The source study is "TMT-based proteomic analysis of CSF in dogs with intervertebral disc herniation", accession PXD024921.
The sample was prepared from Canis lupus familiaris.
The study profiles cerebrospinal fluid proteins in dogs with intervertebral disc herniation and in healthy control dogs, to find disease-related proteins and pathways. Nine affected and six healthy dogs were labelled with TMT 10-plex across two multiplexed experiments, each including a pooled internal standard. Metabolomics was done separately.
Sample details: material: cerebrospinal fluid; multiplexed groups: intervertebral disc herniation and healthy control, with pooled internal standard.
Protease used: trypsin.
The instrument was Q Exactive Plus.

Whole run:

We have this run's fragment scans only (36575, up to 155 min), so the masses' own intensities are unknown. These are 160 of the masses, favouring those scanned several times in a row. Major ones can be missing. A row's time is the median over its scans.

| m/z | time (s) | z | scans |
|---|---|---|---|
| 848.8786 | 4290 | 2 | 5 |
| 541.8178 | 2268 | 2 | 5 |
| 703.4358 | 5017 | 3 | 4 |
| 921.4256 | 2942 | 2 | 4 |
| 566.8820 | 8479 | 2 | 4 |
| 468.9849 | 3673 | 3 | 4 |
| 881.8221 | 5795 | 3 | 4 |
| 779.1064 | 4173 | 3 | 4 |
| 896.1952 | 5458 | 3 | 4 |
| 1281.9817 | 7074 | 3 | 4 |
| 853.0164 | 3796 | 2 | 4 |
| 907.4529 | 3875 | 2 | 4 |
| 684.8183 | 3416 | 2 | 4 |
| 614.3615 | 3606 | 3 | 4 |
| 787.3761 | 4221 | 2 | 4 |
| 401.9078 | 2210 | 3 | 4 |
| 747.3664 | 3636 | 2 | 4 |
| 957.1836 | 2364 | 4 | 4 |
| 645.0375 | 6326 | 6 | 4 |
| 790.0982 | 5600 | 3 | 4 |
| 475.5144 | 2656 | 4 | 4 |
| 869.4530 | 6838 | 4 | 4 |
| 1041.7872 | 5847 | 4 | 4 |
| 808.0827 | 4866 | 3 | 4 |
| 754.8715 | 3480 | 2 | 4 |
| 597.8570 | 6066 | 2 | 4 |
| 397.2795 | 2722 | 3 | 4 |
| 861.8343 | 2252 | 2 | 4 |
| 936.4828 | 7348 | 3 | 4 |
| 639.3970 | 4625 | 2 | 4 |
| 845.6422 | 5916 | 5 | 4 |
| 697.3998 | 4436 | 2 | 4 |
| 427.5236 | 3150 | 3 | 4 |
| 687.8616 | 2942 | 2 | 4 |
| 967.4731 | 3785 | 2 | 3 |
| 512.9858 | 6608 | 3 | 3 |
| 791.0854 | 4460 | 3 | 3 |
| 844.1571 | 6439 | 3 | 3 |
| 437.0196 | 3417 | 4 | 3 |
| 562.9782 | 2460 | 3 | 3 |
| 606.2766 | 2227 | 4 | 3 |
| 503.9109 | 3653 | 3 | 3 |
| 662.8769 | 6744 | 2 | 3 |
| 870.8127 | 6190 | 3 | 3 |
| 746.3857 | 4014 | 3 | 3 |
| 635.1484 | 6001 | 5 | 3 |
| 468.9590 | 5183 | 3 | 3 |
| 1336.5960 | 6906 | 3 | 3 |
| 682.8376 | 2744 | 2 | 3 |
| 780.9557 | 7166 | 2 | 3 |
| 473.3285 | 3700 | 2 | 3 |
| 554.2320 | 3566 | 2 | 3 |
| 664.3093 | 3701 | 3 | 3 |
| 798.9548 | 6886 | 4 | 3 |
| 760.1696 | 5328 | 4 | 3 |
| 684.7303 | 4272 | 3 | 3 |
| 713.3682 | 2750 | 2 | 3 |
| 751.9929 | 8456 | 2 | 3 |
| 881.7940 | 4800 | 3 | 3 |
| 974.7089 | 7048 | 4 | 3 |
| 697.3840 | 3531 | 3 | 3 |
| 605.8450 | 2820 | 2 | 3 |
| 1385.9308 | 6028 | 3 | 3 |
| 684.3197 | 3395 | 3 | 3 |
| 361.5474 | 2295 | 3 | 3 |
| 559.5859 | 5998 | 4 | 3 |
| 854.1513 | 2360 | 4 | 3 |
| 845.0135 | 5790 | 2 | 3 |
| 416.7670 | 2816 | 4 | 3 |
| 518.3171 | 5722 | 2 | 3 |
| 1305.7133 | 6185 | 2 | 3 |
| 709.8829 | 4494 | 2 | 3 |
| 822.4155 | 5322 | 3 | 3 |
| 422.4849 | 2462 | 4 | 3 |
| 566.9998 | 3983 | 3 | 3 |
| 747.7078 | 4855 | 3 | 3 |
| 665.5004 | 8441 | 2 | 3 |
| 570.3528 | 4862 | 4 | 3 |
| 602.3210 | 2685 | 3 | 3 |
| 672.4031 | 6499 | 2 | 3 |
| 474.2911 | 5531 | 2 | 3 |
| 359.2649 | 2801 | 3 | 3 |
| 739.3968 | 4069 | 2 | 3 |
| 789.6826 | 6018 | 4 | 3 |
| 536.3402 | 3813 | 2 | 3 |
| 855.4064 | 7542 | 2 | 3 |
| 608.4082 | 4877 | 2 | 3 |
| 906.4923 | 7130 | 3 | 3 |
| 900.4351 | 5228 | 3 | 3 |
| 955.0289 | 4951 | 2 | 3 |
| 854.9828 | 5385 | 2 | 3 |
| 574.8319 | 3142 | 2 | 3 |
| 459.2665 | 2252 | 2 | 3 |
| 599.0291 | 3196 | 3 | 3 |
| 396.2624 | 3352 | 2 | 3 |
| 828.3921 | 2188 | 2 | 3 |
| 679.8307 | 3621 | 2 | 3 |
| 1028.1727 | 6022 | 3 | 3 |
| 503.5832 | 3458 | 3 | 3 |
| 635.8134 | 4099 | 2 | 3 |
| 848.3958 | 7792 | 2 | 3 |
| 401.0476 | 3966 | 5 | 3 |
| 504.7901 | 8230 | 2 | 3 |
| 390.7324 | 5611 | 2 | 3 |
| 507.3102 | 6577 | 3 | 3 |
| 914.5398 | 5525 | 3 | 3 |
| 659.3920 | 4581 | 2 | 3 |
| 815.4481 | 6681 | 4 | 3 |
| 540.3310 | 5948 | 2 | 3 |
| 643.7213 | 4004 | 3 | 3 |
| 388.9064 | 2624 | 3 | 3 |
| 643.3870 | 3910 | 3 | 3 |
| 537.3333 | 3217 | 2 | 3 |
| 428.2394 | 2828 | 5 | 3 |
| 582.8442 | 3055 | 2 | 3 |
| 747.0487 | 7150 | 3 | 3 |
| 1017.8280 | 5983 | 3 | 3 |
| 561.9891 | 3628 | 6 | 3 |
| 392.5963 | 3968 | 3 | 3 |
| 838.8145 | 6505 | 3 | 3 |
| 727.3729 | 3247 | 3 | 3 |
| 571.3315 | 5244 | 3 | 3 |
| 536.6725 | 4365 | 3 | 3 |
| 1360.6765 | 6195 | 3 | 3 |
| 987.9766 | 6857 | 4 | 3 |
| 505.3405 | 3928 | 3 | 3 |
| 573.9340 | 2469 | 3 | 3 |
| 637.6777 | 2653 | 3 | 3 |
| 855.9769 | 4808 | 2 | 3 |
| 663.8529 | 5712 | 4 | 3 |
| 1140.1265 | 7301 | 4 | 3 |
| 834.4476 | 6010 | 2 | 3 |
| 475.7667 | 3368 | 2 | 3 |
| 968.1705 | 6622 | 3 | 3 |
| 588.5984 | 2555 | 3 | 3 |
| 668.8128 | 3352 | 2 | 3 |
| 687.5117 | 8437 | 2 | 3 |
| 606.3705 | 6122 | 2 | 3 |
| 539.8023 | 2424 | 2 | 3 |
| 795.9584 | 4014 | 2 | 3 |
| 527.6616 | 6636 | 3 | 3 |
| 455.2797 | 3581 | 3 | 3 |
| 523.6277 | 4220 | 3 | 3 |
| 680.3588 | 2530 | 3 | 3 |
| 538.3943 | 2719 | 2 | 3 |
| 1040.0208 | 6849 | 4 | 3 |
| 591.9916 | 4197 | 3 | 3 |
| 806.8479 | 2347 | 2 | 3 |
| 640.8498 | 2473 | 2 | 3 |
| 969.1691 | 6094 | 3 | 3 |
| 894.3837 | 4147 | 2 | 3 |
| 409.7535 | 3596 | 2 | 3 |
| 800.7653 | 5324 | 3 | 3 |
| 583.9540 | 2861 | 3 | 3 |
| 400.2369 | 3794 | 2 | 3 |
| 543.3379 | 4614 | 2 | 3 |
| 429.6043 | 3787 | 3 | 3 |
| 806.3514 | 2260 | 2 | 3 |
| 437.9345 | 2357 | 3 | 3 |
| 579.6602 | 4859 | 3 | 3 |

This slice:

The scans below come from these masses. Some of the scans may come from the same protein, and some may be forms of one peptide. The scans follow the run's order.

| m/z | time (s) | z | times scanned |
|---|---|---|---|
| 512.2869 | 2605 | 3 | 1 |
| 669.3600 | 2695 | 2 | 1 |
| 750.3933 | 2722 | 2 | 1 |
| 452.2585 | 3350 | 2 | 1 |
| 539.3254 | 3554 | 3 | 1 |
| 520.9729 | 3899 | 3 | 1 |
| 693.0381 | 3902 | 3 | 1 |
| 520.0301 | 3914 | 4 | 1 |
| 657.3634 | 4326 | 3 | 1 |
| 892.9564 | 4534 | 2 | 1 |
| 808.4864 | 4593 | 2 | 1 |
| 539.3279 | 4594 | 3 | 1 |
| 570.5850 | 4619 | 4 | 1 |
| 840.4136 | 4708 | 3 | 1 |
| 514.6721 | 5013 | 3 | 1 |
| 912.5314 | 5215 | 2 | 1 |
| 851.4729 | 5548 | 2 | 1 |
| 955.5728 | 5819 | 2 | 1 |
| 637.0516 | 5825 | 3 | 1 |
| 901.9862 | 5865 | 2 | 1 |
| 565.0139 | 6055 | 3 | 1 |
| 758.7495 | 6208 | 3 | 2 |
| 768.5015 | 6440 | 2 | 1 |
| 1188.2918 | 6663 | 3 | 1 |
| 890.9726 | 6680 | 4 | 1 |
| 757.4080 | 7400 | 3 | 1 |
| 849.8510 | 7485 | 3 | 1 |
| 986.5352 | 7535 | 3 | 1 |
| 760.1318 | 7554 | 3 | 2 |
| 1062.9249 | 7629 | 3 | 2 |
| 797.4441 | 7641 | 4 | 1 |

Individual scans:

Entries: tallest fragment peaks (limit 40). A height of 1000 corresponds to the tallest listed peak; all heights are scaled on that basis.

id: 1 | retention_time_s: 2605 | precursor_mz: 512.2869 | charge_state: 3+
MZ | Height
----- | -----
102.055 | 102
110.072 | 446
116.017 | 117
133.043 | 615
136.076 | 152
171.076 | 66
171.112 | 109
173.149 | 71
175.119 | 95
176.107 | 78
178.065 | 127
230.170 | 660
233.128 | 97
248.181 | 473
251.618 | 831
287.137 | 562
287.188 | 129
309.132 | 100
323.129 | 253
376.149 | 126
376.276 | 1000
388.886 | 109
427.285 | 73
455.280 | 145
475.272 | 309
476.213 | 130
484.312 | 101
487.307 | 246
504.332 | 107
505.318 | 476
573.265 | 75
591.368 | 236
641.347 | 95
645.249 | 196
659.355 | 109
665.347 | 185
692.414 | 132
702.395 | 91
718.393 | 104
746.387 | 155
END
Likeliest peptide: (+229.16)-SGTPSSPTSQK(+229.16)
Certainty: 0.99
Lower-ranked matches: none found
Fragment matches: 230.170 intact tag; 376.276 y1; 475.272 b3; 487.307 y2-NH3; 504.332 y2; 591.368 y3; 641.347 b5-H2O; 659.355 b5; 692.414 y4; 718.393 a6; 746.387 b6

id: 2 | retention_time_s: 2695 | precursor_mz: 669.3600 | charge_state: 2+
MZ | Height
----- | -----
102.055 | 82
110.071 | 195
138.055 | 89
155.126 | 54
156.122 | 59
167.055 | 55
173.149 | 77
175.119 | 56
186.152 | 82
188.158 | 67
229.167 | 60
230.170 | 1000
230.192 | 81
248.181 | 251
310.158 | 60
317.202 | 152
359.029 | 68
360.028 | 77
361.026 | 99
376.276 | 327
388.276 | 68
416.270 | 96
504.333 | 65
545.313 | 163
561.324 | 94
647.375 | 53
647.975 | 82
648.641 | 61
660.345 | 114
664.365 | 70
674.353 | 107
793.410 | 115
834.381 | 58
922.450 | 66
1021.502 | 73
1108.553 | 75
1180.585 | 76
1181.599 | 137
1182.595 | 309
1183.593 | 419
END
Likeliest peptide: (+229.16)-SVEEC(+57.02)QK(+229.16)
Certainty: 0.99
Lower-ranked matches: none found
Fragment matches: 102.055 Imm-E; 230.170 intact tag; 317.202 b1; 376.276 y1; 388.276 a2; 416.270 b2; 504.333 y2; 545.313 b3; 664.365 y3; 674.353 b4; 793.410 y4; 834.381 b5; 922.450 y5

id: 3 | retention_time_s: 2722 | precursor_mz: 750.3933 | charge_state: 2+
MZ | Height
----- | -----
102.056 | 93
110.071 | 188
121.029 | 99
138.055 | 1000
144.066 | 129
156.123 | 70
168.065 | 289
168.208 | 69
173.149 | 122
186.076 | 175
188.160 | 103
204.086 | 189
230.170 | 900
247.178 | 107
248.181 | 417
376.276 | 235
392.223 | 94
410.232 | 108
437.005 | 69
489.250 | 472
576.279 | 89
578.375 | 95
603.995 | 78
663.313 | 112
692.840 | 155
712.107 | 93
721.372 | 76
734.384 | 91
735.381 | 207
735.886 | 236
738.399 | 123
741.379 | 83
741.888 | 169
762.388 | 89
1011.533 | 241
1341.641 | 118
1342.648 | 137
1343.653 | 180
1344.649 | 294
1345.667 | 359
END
Likeliest peptide: (+229.16)-SGDSSVC(+57.02)TTK(+229.16)
Certainty: 0.99
Lower-ranked matches: none found
Fragment matches: 230.170 intact tag; 376.276 y1; 410.232 y5-H2O++; 489.250 b3; 576.279 b4; 578.375 y3; 663.313 b5; 721.372 y4-NH3; 734.384 a6; 738.399 y4; 741.379 precursor-H2O++; 741.888 precursor-NH3++; 762.388 b6; 1011.533 y7

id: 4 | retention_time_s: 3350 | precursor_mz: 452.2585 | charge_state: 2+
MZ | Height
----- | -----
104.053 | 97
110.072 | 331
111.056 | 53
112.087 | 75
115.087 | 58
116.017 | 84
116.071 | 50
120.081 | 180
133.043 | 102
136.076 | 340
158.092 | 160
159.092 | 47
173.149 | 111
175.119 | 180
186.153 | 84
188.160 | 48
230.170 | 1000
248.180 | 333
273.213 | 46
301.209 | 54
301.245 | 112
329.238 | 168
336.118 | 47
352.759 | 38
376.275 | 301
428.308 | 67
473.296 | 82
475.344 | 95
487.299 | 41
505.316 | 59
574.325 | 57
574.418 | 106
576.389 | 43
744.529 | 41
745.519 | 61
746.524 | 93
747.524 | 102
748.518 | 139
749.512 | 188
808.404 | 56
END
Likeliest peptide: unknown

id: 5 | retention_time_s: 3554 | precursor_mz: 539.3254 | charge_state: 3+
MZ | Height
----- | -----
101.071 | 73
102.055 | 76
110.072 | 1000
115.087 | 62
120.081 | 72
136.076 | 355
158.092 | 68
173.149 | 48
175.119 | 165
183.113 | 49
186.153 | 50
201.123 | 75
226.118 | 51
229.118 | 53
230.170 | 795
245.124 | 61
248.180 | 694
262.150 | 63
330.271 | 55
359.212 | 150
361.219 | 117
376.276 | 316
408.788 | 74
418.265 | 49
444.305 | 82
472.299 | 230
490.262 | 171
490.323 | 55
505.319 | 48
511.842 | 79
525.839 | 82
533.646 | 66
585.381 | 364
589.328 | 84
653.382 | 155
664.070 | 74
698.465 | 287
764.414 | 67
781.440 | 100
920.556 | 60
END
Likeliest peptide: (+229.16)-EIIIHQNYK(+229.16)
Certainty: 0.99
Lower-ranked matches: none found
Fragment matches: 101.071 Imm-Q; 102.055 Imm-E; 110.072 Imm-H; 136.076 Imm-Y; 230.170 intact tag; 359.212 b1; 376.276 y1; 418.265 b5++; 444.305 a2; 472.299 b2; 533.646 precursor-NH3+++; 585.381 b3; 653.382 y3; 698.465 b4; 764.414 y4-NH3; 781.440 y4

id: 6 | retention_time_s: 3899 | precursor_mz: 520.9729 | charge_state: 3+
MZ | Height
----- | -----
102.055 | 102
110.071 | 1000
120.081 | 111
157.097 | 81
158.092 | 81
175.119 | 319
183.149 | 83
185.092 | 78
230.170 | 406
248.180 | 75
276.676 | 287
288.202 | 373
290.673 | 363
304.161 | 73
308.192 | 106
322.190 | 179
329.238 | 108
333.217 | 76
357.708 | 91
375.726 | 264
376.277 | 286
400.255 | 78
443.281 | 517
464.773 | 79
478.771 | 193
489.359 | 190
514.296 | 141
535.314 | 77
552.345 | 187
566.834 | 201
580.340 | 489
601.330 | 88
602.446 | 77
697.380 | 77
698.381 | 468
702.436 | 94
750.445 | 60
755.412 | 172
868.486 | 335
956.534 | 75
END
Likeliest peptide: (+229.16)-VNHIGLPSPIER
Certainty: 0.99
Lower-ranked matches: none found
Fragment matches: 102.055 Imm-E; 110.071 Imm-H; 157.097 internal-PS-CO; 158.092 y1-NH3; 175.119 y1; 185.092 internal-PS; 230.170 intact tag; 290.673 b3++; 304.161 y2; 329.238 b1; 375.726 b5++; 443.281 b2; 514.296 y4; 552.345 a3; 580.340 b3; 601.330 y5; 698.381 y6; 750.445 b5; 868.486 y8

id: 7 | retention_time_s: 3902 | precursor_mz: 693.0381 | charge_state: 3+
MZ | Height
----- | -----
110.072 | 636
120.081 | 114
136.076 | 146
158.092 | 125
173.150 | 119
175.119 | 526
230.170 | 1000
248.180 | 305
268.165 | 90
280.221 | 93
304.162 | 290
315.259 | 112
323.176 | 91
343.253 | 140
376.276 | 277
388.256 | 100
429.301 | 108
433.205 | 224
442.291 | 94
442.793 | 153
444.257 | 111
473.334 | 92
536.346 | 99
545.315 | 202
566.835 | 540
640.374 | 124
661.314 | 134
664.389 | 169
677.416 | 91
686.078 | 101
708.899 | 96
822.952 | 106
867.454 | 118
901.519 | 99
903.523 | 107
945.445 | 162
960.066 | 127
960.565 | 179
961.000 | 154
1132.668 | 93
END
Likeliest peptide: (+229.16)-K(+229.16)TSLEDFHLDEER
Certainty: 0.99
Lower-ranked matches: none found
Fragment matches: 110.072 Imm-H; 120.081 Imm-F; 158.092 y1-NH3; 175.119 y1; 230.170 intact tag; 304.162 y2; 388.256 b3++; 433.205 y3; 566.835 b6++; 640.374 b7++; 661.314 y5; 708.899 b8++; 822.952 b10++; 945.445 y7; 1132.668 b6

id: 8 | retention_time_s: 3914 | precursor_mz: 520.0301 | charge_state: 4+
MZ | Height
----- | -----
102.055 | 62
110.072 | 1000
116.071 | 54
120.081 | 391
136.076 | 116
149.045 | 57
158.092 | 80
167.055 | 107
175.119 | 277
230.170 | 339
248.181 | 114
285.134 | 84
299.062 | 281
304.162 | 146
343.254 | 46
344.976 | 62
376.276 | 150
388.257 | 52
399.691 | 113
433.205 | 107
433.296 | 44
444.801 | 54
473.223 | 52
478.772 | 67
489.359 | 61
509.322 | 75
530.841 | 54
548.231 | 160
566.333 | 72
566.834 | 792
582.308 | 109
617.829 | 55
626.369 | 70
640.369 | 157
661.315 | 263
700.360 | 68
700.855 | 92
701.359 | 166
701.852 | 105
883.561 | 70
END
Same neutral mass as scan 7, in a different charge state and at about the same time. Recurring here: scan 7's b3++, b6++, b7++, y1, y2, y3 and y5.
Likeliest peptide: (+229.16)-K(+229.16)TSLEDFHLDEER
Certainty: 0.99
Lower-ranked matches: none found
Fragment matches: 102.055 Imm-E; 110.072 Imm-H; 120.081 Imm-F; 158.092 y1-NH3; 175.119 y1; 230.170 intact tag; 285.134 internal-FH; 304.162 y2; 388.257 b3++; 399.691 y6++; 433.205 y3; 444.801 b4++; 473.223 y7++; 509.322 b5++; 548.231 y4; 566.834 b6++; 640.369 b7++; 661.315 y5

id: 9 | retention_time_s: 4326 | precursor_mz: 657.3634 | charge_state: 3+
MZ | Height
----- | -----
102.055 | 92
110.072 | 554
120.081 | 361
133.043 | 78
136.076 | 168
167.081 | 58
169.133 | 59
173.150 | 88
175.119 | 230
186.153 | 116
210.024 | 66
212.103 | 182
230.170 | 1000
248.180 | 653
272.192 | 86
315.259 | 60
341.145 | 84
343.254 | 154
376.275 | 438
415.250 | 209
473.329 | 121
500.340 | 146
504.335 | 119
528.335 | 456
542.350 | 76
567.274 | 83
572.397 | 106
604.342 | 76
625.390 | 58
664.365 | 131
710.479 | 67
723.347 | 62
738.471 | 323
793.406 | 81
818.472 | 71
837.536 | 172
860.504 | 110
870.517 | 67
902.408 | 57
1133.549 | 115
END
Likeliest peptide: (+229.16)-ANIPLVPNEEC(+57.02)QK(+229.16)
Certainty: 0.99
Lower-ranked matches: none found
Fragment matches: 102.055 Imm-E; 133.043 Imm-C(cam); 230.170 intact tag; 341.145 internal-PNE; 376.275 y1; 415.250 b2; 500.340 a3; 504.335 y2; 528.335 b3; 567.274 y7++; 625.390 b4; 664.365 y3; 710.479 a5; 738.471 b5; 793.406 y4; 837.536 b6; 1133.549 y7

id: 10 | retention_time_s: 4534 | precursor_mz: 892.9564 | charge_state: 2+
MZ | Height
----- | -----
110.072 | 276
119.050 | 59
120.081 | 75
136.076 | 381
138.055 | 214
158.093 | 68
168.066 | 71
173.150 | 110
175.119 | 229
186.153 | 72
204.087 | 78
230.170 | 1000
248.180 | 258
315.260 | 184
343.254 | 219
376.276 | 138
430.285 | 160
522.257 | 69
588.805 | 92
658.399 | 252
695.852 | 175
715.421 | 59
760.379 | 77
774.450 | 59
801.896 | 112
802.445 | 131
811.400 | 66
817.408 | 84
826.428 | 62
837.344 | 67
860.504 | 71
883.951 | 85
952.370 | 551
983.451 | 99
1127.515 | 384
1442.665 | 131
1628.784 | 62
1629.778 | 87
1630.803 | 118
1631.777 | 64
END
Likeliest peptide: (+229.16)-LSLDGSPTGMTYGTR
Certainty: 0.90
Lower-ranked matches: none found
Fragment matches: 136.076 Imm-Y; 158.093 y1-NH3; 175.119 y1; 230.170 intact tag; 315.260 a1; 343.254 b1; 430.285 b2; 658.399 b4; 715.421 b5; 802.445 b6; 883.951 precursor-H2O++; 983.451 y9; 1127.515 y11; 1442.665 y14

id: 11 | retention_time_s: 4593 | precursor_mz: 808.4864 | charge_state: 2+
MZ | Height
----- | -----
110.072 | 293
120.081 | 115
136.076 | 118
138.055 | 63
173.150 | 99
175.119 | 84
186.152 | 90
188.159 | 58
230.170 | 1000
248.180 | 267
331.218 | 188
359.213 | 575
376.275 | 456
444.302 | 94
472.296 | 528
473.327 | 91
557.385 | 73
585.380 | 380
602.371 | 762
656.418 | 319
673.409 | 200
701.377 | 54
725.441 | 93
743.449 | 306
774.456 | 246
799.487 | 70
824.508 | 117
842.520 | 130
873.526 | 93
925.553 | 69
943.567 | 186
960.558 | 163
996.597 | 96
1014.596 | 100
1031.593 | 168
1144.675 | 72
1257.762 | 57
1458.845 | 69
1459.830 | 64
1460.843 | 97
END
Likeliest peptide: (+229.16)-ELLASVTAPEK(+229.16)
Certainty: 0.99
Lower-ranked matches: none found
Fragment matches: 230.170 intact tag; 331.218 a1; 359.213 b1; 376.275 y1; 444.302 a2; 472.296 b2; 557.385 a3; 585.380 b3; 602.371 y3; 656.418 b4; 673.409 y4; 725.441 b5-H2O; 743.449 b5; 774.456 y5; 799.487 precursor-H2O++; 824.508 b6-H2O; 842.520 b6; 873.526 y6; 925.553 b7-H2O; 943.567 b7; 960.558 y7; 996.597 b8-H2O; 1014.596 b8; 1031.593 y8; 1144.675 y9; 1257.762 y10

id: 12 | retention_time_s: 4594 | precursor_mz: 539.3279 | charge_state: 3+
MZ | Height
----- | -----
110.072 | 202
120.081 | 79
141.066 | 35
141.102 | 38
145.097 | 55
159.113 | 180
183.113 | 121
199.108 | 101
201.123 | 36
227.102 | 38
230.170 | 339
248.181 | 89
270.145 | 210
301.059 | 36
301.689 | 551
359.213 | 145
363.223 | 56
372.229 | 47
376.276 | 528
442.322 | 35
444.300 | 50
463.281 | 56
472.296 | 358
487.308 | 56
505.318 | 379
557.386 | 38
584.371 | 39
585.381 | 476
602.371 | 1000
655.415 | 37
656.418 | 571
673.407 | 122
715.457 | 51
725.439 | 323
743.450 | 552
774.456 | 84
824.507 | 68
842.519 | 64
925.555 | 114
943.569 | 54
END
The same neutral mass as scan 11, in a different charge state and at about the same time. Recurring here: that scan's b4, b5, b6, b7, y1, y3, y4 and y5.
Likeliest peptide: (+229.16)-ELLASVTAPEK(+229.16)
Certainty: 0.99
Lower-ranked matches: none found
Fragment matches: 183.113 internal-VT-H2O; 199.108 internal-PE-CO; 201.123 internal-VT; 227.102 internal-PE; 230.170 intact tag; 270.145 internal-TAP; 301.689 y3++; 359.213 b1; 376.276 y1; 444.300 a2; 472.296 b2; 487.308 y2-H2O; 505.318 y2; 557.386 a3; 585.381 b3; 602.371 y3; 656.418 b4; 673.407 y4; 715.457 a5; 725.439 b5-H2O; 743.450 b5; 774.456 y5; 824.507 b6-H2O; 842.519 b6; 925.555 b7-H2O; 943.569 b7

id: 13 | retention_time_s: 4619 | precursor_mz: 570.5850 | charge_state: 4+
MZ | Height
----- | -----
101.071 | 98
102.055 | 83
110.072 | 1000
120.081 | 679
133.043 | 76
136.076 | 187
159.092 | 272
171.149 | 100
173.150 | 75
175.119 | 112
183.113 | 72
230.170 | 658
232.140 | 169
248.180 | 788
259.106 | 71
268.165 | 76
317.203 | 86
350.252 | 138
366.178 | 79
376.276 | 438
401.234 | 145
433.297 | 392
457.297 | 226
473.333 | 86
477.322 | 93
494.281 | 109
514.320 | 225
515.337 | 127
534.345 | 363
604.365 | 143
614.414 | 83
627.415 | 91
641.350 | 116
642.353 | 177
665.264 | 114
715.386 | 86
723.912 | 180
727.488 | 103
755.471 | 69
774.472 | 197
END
Likeliest peptide: (+229.16)-VVSVLPIEHQDWLTGK(+229.16)
Certainty: 0.90
Lower-ranked matches: none found
Fragment matches: 101.071 Imm-Q; 102.055 Imm-E; 110.072 Imm-H; 159.092 Imm-W; 230.170 intact tag; 376.276 y1; 433.297 y2; 515.337 b3; 534.345 y3; 723.912 b11++; 727.488 b5

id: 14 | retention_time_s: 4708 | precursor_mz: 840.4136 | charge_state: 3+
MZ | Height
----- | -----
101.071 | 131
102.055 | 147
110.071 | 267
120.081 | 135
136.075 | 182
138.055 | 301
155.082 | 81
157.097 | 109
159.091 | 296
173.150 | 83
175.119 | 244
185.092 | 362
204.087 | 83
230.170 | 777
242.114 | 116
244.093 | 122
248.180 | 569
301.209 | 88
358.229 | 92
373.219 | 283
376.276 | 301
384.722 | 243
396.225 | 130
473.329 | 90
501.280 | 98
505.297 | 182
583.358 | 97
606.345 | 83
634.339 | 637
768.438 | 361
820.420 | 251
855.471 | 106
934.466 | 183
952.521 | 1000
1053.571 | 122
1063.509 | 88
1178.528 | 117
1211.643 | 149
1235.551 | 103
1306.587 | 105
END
Likeliest peptide: (+229.16)-AGFEWNEDGAGTTPSPGLQPTR at M+2
Certainty: 0.99
Lower-ranked matches: none found
Fragment matches: 101.071 Imm-Q; 102.055 Imm-E; 120.081 Imm-F; 155.082 internal-PG; 157.097 internal-PS-CO; 159.091 Imm-W; 175.119 y1; 185.092 internal-PS; 230.170 intact tag; 242.114 internal-SPG; 244.093 internal-NE; 301.209 b1; 358.229 b2; 373.219 y3; 384.722 y7++; 396.225 internal-PGLQ; 501.280 y4; 505.297 b3; 606.345 a4; 634.339 b4; 768.438 y7; 820.420 b5; 855.471 y8; 934.466 b6; 952.521 y9; 1053.571 y10; 1063.509 b7; 1178.528 b8; 1211.643 y12; 1235.551 b9; 1306.587 b10

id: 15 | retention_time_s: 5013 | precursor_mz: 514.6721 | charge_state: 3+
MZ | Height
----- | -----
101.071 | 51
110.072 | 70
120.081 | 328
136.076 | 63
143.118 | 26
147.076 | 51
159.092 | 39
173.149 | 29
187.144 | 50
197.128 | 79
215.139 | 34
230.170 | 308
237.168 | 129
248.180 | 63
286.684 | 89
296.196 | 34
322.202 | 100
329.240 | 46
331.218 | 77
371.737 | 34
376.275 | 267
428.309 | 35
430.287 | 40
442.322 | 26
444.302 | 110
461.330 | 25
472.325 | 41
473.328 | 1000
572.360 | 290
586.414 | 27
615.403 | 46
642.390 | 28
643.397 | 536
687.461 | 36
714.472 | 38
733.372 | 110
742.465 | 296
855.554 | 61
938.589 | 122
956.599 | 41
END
Likeliest peptide: (+229.16)-TIQAVLTIPK(+229.16)
Certainty: 0.99
Lower-ranked matches: none found
Fragment matches: 101.071 Imm-Q; 187.144 internal-LT-CO; 197.128 internal-LT-H2O; 215.139 internal-LT; 230.170 intact tag; 237.168 y2++; 331.218 b1; 376.275 y1; 444.302 b2; 473.328 y2; 572.360 b3; 586.414 y3; 615.403 a4; 643.397 b4; 687.461 y4; 714.472 a5; 742.465 b5; 855.554 b6; 938.589 b7-H2O; 956.599 b7

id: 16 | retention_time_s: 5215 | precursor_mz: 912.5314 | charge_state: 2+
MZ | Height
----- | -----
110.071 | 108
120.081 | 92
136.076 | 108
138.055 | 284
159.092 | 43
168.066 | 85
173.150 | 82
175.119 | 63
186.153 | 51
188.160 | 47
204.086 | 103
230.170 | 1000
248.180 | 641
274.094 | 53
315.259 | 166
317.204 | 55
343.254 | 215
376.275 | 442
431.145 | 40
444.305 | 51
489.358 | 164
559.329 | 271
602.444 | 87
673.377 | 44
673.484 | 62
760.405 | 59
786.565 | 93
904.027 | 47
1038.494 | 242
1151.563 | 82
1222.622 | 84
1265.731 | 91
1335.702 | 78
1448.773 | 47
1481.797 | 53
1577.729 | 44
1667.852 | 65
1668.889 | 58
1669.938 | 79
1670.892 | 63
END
Likeliest peptide: (+229.16)-ITDGGSYDIALIK(+229.16)
Certainty: 0.99
Lower-ranked matches: none found
Fragment matches: 136.076 Imm-Y; 230.170 intact tag; 315.259 a1; 343.254 b1; 376.275 y1; 444.305 b2; 489.358 y2; 559.329 b3; 602.444 y3; 673.377 b5; 673.484 y4; 760.405 b6; 786.565 y5; 904.027 precursor-NH3++; 1038.494 b8; 1222.622 b10; 1265.731 y10; 1335.702 b11; 1448.773 b12; 1481.797 y12

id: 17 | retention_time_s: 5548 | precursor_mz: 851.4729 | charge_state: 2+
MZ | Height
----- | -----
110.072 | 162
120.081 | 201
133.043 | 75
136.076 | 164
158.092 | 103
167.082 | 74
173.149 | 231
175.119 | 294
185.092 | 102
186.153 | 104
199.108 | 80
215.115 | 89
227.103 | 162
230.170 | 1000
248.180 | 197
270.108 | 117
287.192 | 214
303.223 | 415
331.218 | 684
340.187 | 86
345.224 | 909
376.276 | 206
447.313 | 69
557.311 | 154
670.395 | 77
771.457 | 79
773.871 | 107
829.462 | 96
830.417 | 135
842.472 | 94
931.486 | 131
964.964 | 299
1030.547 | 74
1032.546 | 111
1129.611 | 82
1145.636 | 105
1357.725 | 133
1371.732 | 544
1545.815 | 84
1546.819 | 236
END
Likeliest peptide: (+229.16)-TPEITC(+57.02)VVLDLGR
Certainty: 0.99
Lower-ranked matches: none found
Fragment matches: 133.043 Imm-C(cam); 158.092 y1-NH3; 175.119 y1; 199.108 internal-PE-CO; 215.115 y2-NH3; 227.103 internal-PE; 230.170 intact tag; 303.223 a1; 331.218 b1; 340.187 internal-PEI; 345.224 y3; 557.311 b3; 670.395 b4; 842.472 precursor-H2O++; 1030.547 b7; 1032.546 y9; 1129.611 b8; 1145.636 y10; 1357.725 b10; 1371.732 y12

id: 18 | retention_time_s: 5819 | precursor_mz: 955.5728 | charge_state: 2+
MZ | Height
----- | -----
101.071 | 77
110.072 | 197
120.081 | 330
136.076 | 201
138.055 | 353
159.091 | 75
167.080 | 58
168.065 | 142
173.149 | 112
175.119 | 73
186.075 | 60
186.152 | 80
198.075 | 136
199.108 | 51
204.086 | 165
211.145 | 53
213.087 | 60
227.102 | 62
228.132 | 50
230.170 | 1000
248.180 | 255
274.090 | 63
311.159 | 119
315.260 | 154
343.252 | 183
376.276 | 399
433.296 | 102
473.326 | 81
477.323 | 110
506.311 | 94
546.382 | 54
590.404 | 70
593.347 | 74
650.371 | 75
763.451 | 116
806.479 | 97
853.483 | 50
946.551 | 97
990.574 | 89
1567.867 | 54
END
Likeliest peptide: (+229.16)-IYSGILNLSEITK(+229.16) at M+1
Certainty: 0.98
Lower-ranked matches: none found
Fragment matches: 136.076 Imm-Y; 230.170 intact tag; 315.260 a1; 343.252 b1; 376.276 y1; 477.323 y2; 506.311 b2; 590.404 y3; 593.347 b3; 650.371 b4; 763.451 b5; 806.479 y5; 946.551 precursor-NH3++; 990.574 b7

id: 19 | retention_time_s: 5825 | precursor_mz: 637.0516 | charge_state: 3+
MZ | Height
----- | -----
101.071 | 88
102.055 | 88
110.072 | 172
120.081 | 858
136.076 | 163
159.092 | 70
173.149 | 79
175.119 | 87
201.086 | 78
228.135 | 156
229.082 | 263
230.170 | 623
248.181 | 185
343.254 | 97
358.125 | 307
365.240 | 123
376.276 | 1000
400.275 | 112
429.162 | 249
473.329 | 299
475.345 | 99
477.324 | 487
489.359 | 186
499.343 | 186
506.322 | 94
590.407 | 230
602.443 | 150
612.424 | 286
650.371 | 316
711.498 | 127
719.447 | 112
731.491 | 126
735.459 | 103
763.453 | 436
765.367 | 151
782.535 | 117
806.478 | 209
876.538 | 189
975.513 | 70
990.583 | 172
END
Likeliest peptide: (+229.16)-IYSGILNLSEITK(+229.16)
Certainty: 0.99
Lower-ranked matches: none found
Fragment matches: 102.055 Imm-E; 136.076 Imm-Y; 230.170 intact tag; 343.254 b1; 376.276 y1; 477.324 y2; 506.322 b2; 590.407 y3; 650.371 b4; 719.447 y4; 735.459 a5; 763.453 b5; 806.478 y5; 876.538 b6; 990.583 b7

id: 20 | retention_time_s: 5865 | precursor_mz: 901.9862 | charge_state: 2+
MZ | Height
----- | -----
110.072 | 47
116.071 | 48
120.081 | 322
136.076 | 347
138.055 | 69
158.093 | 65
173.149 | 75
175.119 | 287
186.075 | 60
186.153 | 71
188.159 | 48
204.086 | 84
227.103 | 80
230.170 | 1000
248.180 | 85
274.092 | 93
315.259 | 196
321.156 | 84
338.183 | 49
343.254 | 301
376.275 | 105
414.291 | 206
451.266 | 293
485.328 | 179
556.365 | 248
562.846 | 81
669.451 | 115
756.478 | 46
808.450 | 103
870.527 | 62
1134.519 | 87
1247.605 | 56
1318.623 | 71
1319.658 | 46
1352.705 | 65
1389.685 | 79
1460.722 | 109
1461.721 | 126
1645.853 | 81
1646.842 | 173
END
Likeliest peptide: (+229.16)-LAAAISNFGYDLYR
Certainty: 0.99
Lower-ranked matches: none found
Fragment matches: 120.081 Imm-F; 136.076 Imm-Y; 158.093 y1-NH3; 175.119 y1; 230.170 intact tag; 315.259 a1; 321.156 y2-NH3; 338.183 y2; 343.254 b1; 414.291 b2; 451.266 y3; 485.328 b3; 556.365 b4; 669.451 b5; 756.478 b6; 870.527 b7; 1134.519 y9; 1247.605 y10; 1352.705 b11; 1389.685 y12; 1460.722 y13; 1461.721 y13 13C

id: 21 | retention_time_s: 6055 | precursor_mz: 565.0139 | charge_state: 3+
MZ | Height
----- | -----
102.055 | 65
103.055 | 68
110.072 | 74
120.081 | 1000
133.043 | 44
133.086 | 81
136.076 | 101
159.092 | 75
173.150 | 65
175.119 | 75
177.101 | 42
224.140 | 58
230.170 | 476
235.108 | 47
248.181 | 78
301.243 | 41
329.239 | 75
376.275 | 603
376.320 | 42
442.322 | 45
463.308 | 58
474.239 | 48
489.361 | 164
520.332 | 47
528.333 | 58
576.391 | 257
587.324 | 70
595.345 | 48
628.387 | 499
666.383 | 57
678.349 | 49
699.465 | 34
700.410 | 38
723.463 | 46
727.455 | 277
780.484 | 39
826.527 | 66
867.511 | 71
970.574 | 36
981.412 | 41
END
Likeliest peptide: (+229.16)-VLADVVSGFSLK(+229.16)
Certainty: 0.99
Lower-ranked matches: none found
Fragment matches: 120.081 Imm-F; 230.170 intact tag; 235.108 internal-FS; 301.243 a1; 329.239 b1; 376.275 y1; 442.322 b2; 489.361 y2; 576.391 y3; 628.387 b4; 699.465 a5; 723.463 y4; 727.455 b5; 780.484 y5; 826.527 b6; 867.511 y6; 970.574 b8

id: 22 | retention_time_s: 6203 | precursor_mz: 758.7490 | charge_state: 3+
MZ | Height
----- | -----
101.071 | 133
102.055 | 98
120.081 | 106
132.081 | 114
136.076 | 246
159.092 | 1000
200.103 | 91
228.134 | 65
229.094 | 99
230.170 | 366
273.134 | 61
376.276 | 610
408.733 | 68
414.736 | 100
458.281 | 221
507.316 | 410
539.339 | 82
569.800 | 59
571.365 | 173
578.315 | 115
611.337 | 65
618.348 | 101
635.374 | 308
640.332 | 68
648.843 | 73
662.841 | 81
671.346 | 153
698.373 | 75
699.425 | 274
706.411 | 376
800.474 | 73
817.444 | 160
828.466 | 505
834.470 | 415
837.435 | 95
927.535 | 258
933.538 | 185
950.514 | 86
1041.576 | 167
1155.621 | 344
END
Likeliest peptide: (+229.16)-LDLQEVNNWVQAQMK(+229.16)
Certainty: 0.99
Lower-ranked matches: none found
Fragment matches: 101.071 Imm-Q; 102.055 Imm-E; 159.092 Imm-W; 200.103 internal-QA; 228.134 internal-VQ; 229.094 internal-NN; 230.170 intact tag; 376.276 y1; 458.281 b2; 507.316 y2; 571.365 b3; 618.348 y3-NH3; 635.374 y3; 699.425 b4; 706.411 y4; 800.474 a5; 817.444 y5-NH3; 828.466 b5; 834.470 y5; 927.535 b6; 933.538 y6; 1041.576 b7; 1155.621 b8

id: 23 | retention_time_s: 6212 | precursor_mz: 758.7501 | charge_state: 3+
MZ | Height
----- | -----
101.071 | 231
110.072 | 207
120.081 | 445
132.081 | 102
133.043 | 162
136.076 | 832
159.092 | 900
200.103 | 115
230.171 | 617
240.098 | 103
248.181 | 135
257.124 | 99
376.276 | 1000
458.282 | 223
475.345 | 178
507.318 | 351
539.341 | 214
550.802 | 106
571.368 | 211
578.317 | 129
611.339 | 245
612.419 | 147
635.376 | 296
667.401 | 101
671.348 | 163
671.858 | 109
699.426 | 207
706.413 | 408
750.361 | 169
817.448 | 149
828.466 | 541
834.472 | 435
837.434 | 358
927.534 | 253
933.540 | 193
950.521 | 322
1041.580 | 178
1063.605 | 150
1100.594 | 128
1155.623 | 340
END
Same precursor as scan 22 and at about the same time. Recurring here: scan 22's b7, b8, y1, y2, y3, y4, y5 and y6.
Likeliest peptide: (+229.16)-LDLQEVNNWVQAQMK(+229.16)
Certainty: 0.99
Lower-ranked matches: none found
Fragment matches: 101.071 Imm-Q; 159.092 Imm-W; 200.103 internal-QA; 230.171 intact tag; 376.276 y1; 458.282 b2; 507.318 y2; 571.368 b3; 635.376 y3; 699.426 b4; 706.413 y4; 817.448 y5-NH3; 828.466 b5; 834.472 y5; 927.534 b6; 933.540 y6; 1041.580 b7; 1155.623 b8

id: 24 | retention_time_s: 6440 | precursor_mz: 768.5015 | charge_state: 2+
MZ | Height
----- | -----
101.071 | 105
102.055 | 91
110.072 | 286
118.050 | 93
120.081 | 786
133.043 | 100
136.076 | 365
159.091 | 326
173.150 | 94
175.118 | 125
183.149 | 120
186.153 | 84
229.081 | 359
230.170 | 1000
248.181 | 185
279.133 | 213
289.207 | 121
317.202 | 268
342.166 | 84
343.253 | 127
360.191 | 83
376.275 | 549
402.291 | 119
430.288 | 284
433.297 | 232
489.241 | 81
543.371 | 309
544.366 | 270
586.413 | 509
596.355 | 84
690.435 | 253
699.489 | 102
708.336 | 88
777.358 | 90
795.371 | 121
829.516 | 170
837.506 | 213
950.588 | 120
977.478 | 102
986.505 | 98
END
Likeliest peptide: (+229.16)-SIIFFLPLK(+229.16)
Certainty: 0.99
Lower-ranked matches: none found
Fragment matches: 120.081 Imm-F; 230.170 intact tag; 289.207 a1; 317.202 b1; 376.275 y1; 402.291 a2; 430.288 b2; 543.371 b3; 586.413 y3; 690.435 b4; 699.489 y4; 837.506 b5; 950.588 b6

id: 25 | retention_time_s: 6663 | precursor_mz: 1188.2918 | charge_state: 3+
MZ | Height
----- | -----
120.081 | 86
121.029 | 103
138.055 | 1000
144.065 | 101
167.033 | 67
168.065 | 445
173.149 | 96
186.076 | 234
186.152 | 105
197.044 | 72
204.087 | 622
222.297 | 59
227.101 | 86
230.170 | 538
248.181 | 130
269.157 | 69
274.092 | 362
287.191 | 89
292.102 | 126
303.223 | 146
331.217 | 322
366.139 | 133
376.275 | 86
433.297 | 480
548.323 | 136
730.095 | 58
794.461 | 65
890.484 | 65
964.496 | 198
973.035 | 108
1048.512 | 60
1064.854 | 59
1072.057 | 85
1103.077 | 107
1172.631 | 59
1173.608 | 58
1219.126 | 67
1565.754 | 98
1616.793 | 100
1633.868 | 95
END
Likeliest peptide: (+229.16)-TPEITC(+57.02)VVLDLGREDPEVQISWFVDGK(+229.16) at M+2
Certainty: 0.30
Lower-ranked matches: (+229.16)-TPEITC(+57.02)VVLDLGREDPEVQ(+0.98)ISWFVDGK(+229.16) at M+1, probability 0.25
The extra dalton could be deamidation or an isotope peak.
Fragment matches under the best match: 120.081 Imm-F; 230.170 intact tag; 303.223 a1; 331.217 b1; 376.275 y1; 433.297 y2; 548.323 y3; 794.461 y5; 964.496 b15++; 1633.868 y12

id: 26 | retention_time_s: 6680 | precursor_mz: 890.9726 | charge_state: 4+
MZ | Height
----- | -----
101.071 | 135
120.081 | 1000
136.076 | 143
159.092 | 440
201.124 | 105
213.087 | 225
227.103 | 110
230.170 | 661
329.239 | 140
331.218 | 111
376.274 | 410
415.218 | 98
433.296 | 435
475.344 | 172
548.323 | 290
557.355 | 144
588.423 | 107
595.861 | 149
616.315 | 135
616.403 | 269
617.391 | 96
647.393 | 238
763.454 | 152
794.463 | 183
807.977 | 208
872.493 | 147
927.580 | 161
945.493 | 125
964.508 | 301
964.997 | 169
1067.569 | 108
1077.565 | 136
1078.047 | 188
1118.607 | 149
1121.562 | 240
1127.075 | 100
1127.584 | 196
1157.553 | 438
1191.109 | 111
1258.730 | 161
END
Likeliest peptide: (+229.16)-TPEITC(+57.02)VVLDLGREDPEVQISWFVDGK(+229.16)
Certainty: 0.90
Lower-ranked matches: none found
Fragment matches: 101.071 Imm-Q; 120.081 Imm-F; 159.092 Imm-W; 201.124 internal-IS; 213.087 internal-DP; 227.103 internal-PE; 230.170 intact tag; 331.218 b1; 376.274 y1; 433.296 y2; 548.323 y3; 647.393 y4; 794.463 y5; 964.508 b15++; 1067.569 y7; 1077.565 b17++; 1127.075 b18++; 1127.584 b18++ 13C; 1191.109 b19++

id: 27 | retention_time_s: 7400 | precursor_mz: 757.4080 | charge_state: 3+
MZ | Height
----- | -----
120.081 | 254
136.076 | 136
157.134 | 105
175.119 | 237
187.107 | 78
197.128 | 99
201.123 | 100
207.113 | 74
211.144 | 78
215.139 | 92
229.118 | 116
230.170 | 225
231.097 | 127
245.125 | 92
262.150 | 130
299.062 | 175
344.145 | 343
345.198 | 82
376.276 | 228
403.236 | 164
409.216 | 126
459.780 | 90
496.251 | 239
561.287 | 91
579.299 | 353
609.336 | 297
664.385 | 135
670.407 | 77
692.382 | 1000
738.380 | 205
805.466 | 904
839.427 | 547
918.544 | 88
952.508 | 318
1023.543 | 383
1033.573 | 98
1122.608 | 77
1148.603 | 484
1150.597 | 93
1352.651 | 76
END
Likeliest peptide: (+229.16)-DFSLILDDVAITELSFSR
Certainty: 0.99
Lower-ranked matches: none found
Fragment matches: 120.081 Imm-F; 175.119 y1; 197.128 internal-IT-H2O; 201.123 internal-SL; 215.139 internal-IT; 229.118 internal-LD; 230.170 intact tag; 231.097 internal-TE; 245.125 y2-NH3; 262.150 y2; 344.145 internal-LDD; 345.198 b1; 409.216 y3; 496.251 y4; 561.287 b3-H2O; 579.299 b3; 609.336 y5; 664.385 a4; 692.382 b4; 738.380 y6; 805.466 b5; 839.427 y7; 918.544 b6; 952.508 y8; 1023.543 y9; 1033.573 b7; 1122.608 y10; 1148.603 b8; 1352.651 y12

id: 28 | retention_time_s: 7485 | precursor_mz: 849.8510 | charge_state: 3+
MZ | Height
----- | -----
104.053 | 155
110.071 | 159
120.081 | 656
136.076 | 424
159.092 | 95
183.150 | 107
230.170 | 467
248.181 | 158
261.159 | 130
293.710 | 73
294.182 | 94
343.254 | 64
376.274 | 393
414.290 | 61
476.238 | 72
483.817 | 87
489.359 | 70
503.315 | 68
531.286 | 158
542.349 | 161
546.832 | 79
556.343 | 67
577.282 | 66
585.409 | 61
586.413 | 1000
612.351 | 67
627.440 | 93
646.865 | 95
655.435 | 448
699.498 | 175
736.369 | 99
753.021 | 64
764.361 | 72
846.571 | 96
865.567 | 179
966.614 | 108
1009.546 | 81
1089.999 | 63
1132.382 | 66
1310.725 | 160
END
Relative to scan 24, the neutral mass is about 1011.54 Da heavier. The peaks in common include scan 24's y1, y3 and y4.
Likeliest peptide: (+229.16)-IAQLPLTGSMSIIFFLPLK(+229.16)
Certainty: 0.99
Lower-ranked matches: none found
Fragment matches: 104.053 Imm-M; 120.081 Imm-F; 230.170 intact tag; 261.159 internal-IF; 293.710 y3++; 343.254 b1; 376.274 y1; 414.290 b2; 489.359 y2; 542.349 b3; 586.413 y3; 627.440 a4; 655.435 b4; 699.498 y4; 846.571 y5; 865.567 b6; 966.614 b7; 1310.725 b11-H2O

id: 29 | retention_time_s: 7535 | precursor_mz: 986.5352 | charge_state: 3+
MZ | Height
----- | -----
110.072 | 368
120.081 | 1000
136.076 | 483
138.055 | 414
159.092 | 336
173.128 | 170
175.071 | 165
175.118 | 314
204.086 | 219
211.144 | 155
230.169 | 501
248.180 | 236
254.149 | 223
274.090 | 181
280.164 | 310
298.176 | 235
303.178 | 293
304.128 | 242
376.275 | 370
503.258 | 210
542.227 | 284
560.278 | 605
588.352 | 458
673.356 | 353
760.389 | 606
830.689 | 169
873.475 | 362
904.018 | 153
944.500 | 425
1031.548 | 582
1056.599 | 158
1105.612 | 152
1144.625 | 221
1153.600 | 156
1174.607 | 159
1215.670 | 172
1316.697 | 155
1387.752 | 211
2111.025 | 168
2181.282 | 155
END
Likeliest peptide: SSFSPAANVLLSPLSVATALSALSLGAEQR
Certainty: 0.99
Lower-ranked matches: none found
Fragment matches: 120.081 Imm-F; 175.071 b2; 175.118 y1; 211.144 internal-PL; 280.164 internal-LSP-H2O; 298.176 internal-LSP; 303.178 y2; 304.128 b3-H2O; 503.258 y4; 560.278 y5; 673.356 y6; 760.389 y7; 873.475 y8; 944.500 y9; 1031.548 y10; 1144.625 y11; 1174.607 b12; 1215.670 y12; 1316.697 y13; 1387.752 y14

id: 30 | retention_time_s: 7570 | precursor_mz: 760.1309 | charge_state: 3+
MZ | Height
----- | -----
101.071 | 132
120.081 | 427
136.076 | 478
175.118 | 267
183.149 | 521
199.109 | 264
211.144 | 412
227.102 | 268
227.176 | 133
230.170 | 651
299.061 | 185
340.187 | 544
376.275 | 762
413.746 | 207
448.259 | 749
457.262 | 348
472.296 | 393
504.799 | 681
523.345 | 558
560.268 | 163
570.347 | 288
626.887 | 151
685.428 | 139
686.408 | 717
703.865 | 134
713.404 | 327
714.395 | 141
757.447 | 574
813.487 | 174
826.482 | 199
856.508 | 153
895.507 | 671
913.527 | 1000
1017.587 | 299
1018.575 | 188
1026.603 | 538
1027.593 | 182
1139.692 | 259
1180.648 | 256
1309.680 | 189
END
Likeliest peptide: (+229.16)-EIPSGISILLLGVAYFK(+229.16)
Certainty: 0.99
Lower-ranked matches: none found
Fragment matches: 120.081 Imm-F; 136.076 Imm-Y; 183.149 internal-IP-CO; 211.144 internal-IP; 227.176 internal-IL; 230.170 intact tag; 376.275 y1; 457.262 y6++; 472.296 b2; 523.345 y2; 570.347 y8++; 626.887 y9++; 686.408 y3; 713.404 b5; 757.447 y4; 826.482 b6; 856.508 y5; 895.507 b7-H2O; 913.527 b7; 1026.603 b8; 1139.692 b9

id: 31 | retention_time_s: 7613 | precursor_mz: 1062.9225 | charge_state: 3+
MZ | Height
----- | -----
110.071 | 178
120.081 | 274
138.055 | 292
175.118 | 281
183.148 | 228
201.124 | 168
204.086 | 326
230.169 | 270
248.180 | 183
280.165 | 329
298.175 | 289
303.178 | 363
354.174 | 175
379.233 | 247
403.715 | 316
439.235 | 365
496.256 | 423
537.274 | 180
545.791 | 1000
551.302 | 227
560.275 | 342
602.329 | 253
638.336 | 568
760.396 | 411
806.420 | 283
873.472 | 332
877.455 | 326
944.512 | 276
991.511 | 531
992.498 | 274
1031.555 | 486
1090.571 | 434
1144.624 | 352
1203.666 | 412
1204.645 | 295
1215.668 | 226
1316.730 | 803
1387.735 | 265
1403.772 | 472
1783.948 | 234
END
Compared with scan 29, the neutral mass is about 229.16 Da heavier. Shared peaks include that scan's y5, y7, y8, y9, y10, y11, y12 and y14. Moved by the same mass: that scan's b12 to 1403.772.
Likeliest peptide: (+229.16)-SSFSPAANVLLSPLSVATALSALSLGAEQR
Certainty: 0.99
Lower-ranked matches: none found
Fragment matches: 120.081 Imm-F; 175.118 y1; 201.124 internal-LS; 230.169 intact tag; 280.165 internal-LSP-H2O; 298.175 internal-LSP; 303.178 y2; 354.174 internal-PAAN; 551.302 b3; 560.275 y5; 638.336 b4; 760.396 y7; 806.420 b6; 873.472 y8; 877.455 b7; 944.512 y9; 991.511 b8; 1031.555 y10; 1090.571 b9; 1144.624 y11; 1203.666 b10; 1215.668 y12; 1316.730 b11; 1387.735 y14; 1403.772 b12

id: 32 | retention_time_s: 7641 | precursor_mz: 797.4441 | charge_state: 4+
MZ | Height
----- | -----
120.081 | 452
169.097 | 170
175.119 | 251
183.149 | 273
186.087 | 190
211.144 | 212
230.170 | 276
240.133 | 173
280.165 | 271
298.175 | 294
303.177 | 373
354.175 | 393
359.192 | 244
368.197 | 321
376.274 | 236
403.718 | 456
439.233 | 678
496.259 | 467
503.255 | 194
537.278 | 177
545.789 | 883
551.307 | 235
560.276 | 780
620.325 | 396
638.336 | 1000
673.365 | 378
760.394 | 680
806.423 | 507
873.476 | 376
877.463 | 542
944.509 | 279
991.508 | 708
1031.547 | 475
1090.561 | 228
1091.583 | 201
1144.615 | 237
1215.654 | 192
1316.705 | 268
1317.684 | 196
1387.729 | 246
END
Same neutral mass as scan 31, in a different charge state and at about the same time. The peaks in common include scan 31's y5, y7, y8, y9, y10, y11, y12 and y14.
Likeliest peptide: (+229.16)-SSFSPAANVLLSPLSVATALSALSLGAEQR
Certainty: 0.99
Lower-ranked matches: none found
Fragment matches: 120.081 Imm-F; 169.097 internal-PA; 175.119 y1; 183.149 internal-PL-CO; 186.087 internal-AN; 211.144 internal-PL; 230.170 intact tag; 240.133 internal-PAA; 280.165 internal-LSP-H2O; 298.175 internal-LSP; 303.177 y2; 354.175 internal-PAAN; 359.192 internal-SVAT; 503.255 y4; 551.307 b3; 560.276 y5; 620.325 b4-H2O; 638.336 b4; 673.365 y6; 760.394 y7; 806.423 b6; 873.476 y8; 877.463 b7; 944.509 y9; 991.508 b8; 1031.547 y10; 1090.561 b9; 1144.615 y11; 1215.654 y12; 1316.705 y13; 1387.729 y14

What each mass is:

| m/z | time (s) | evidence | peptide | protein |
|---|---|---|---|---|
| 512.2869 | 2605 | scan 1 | (+229.16)-SGTPSSPTSQK(+229.16) | KLKB1 |
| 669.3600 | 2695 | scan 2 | (+229.16)-SVEEC(+57.02)QK(+229.16) | KLKB1 |
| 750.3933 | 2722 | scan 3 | (+229.16)-SGDSSVC(+57.02)TTK(+229.16) | KLKB1 |
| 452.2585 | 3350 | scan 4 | unlabelled | - |
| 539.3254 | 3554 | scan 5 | (+229.16)-EIIIHQNYK(+229.16) | KLKB1 |
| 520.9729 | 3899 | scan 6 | (+229.16)-VNHIGLPSPIER | Ig-like domain-containing protein (A0A8I3RZV0) |
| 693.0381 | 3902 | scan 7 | (+229.16)-K(+229.16)TSLEDFHLDEER | SERPINF1 |
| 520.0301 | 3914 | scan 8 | (+229.16)-K(+229.16)TSLEDFHLDEER | SERPINF1 |
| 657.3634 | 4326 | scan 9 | (+229.16)-ANIPLVPNEEC(+57.02)QK(+229.16) | KLKB1 |
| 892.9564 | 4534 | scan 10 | (+229.16)-LSLDGSPTGMTYGTR | KLKB1 |
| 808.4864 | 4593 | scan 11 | (+229.16)-ELLASVTAPEK(+229.16) | SERPINF1 |
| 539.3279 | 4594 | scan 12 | (+229.16)-ELLASVTAPEK(+229.16) | SERPINF1 |
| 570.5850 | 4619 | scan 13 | (+229.16)-VVSVLPIEHQDWLTGK(+229.16) | Ig-like domain-containing protein (A0A8I3RZV0) |
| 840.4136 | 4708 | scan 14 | (+229.16)-AGFEWNEDGAGTTPSPGLQPTR at M+2 | SERPINF1 |
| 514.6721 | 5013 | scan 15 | (+229.16)-TIQAVLTIPK(+229.16) | SERPINF1 |
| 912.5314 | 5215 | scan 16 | (+229.16)-ITDGGSYDIALIK(+229.16) | KLKB1 |
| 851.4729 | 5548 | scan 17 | (+229.16)-TPEITC(+57.02)VVLDLGR | Ig-like domain-containing protein (A0A8I3RZV0) |
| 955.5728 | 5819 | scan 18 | (+229.16)-IYSGILNLSEITK(+229.16) at M+1 | KLKB1 |
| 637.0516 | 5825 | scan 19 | (+229.16)-IYSGILNLSEITK(+229.16) | KLKB1 |
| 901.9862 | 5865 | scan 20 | (+229.16)-LAAAISNFGYDLYR | SERPINF1 |
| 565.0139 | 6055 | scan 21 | (+229.16)-VLADVVSGFSLK(+229.16) | KLKB1 |
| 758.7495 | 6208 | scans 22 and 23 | (+229.16)-LDLQEVNNWVQAQMK(+229.16) | SERPINF1 |
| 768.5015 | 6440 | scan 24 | (+229.16)-SIIFFLPLK(+229.16) | SERPINF1 |
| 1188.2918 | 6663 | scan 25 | (+229.16)-TPEITC(+57.02)VVLDLGREDPEVQISWFVDGK(+229.16) at M+2 (only a guess) | Ig-like domain-containing protein (A0A8I3RZV0), if the peptide is right |
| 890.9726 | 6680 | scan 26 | (+229.16)-TPEITC(+57.02)VVLDLGREDPEVQISWFVDGK(+229.16) | Ig-like domain-containing protein (A0A8I3RZV0) |
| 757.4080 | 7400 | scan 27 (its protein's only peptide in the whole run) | (+229.16)-DFSLILDDVAITELSFSR | PHB2 (rests on one peptide) |
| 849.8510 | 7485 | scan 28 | (+229.16)-IAQLPLTGSMSIIFFLPLK(+229.16) | SERPINF1 |
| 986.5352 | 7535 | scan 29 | SSFSPAANVLLSPLSVATALSALSLGAEQR | SERPINF1 |
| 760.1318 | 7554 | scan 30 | (+229.16)-EIPSGISILLLGVAYFK(+229.16) | SERPINF1 |
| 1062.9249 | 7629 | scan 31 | (+229.16)-SSFSPAANVLLSPLSVATALSALSLGAEQR | SERPINF1 |
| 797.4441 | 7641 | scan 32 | (+229.16)-SSFSPAANVLLSPLSVATALSALSLGAEQR | SERPINF1 |

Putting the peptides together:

- Scans 1, 2, 3, 5, 9, 10, 16, 18, 19 and 21: 9 peptides of Plasma kallikrein (KLKB1, A0A8C0NP43). These scans cover residues 582-588, 630-641, 712-722, 800-814, 826-835, 896-908, 917-938 and 988-1000 of its 1085 residues.
- Scans 6, 13, 17 and 26: 4 peptides of Ig-like domain-containing protein (A0A8I3RZV0). These scans cover residues 270-296, 316-331 and 337-348 of its 464 residues. Scan 25 may belong here too.
- Scans 7, 8, 11, 12, 14, 15, 20, 22, 23, 24, 28, 29, 30, 31 and 32: 10 peptides of Serpin family F member 1 (SERPINF1, A0A8C0PWC9). These scans cover residues 54-67, 70-99, 124-134, 175-189, 198-214, 225-237, 263-281, 307-316 and 360-381 of its 418 residues.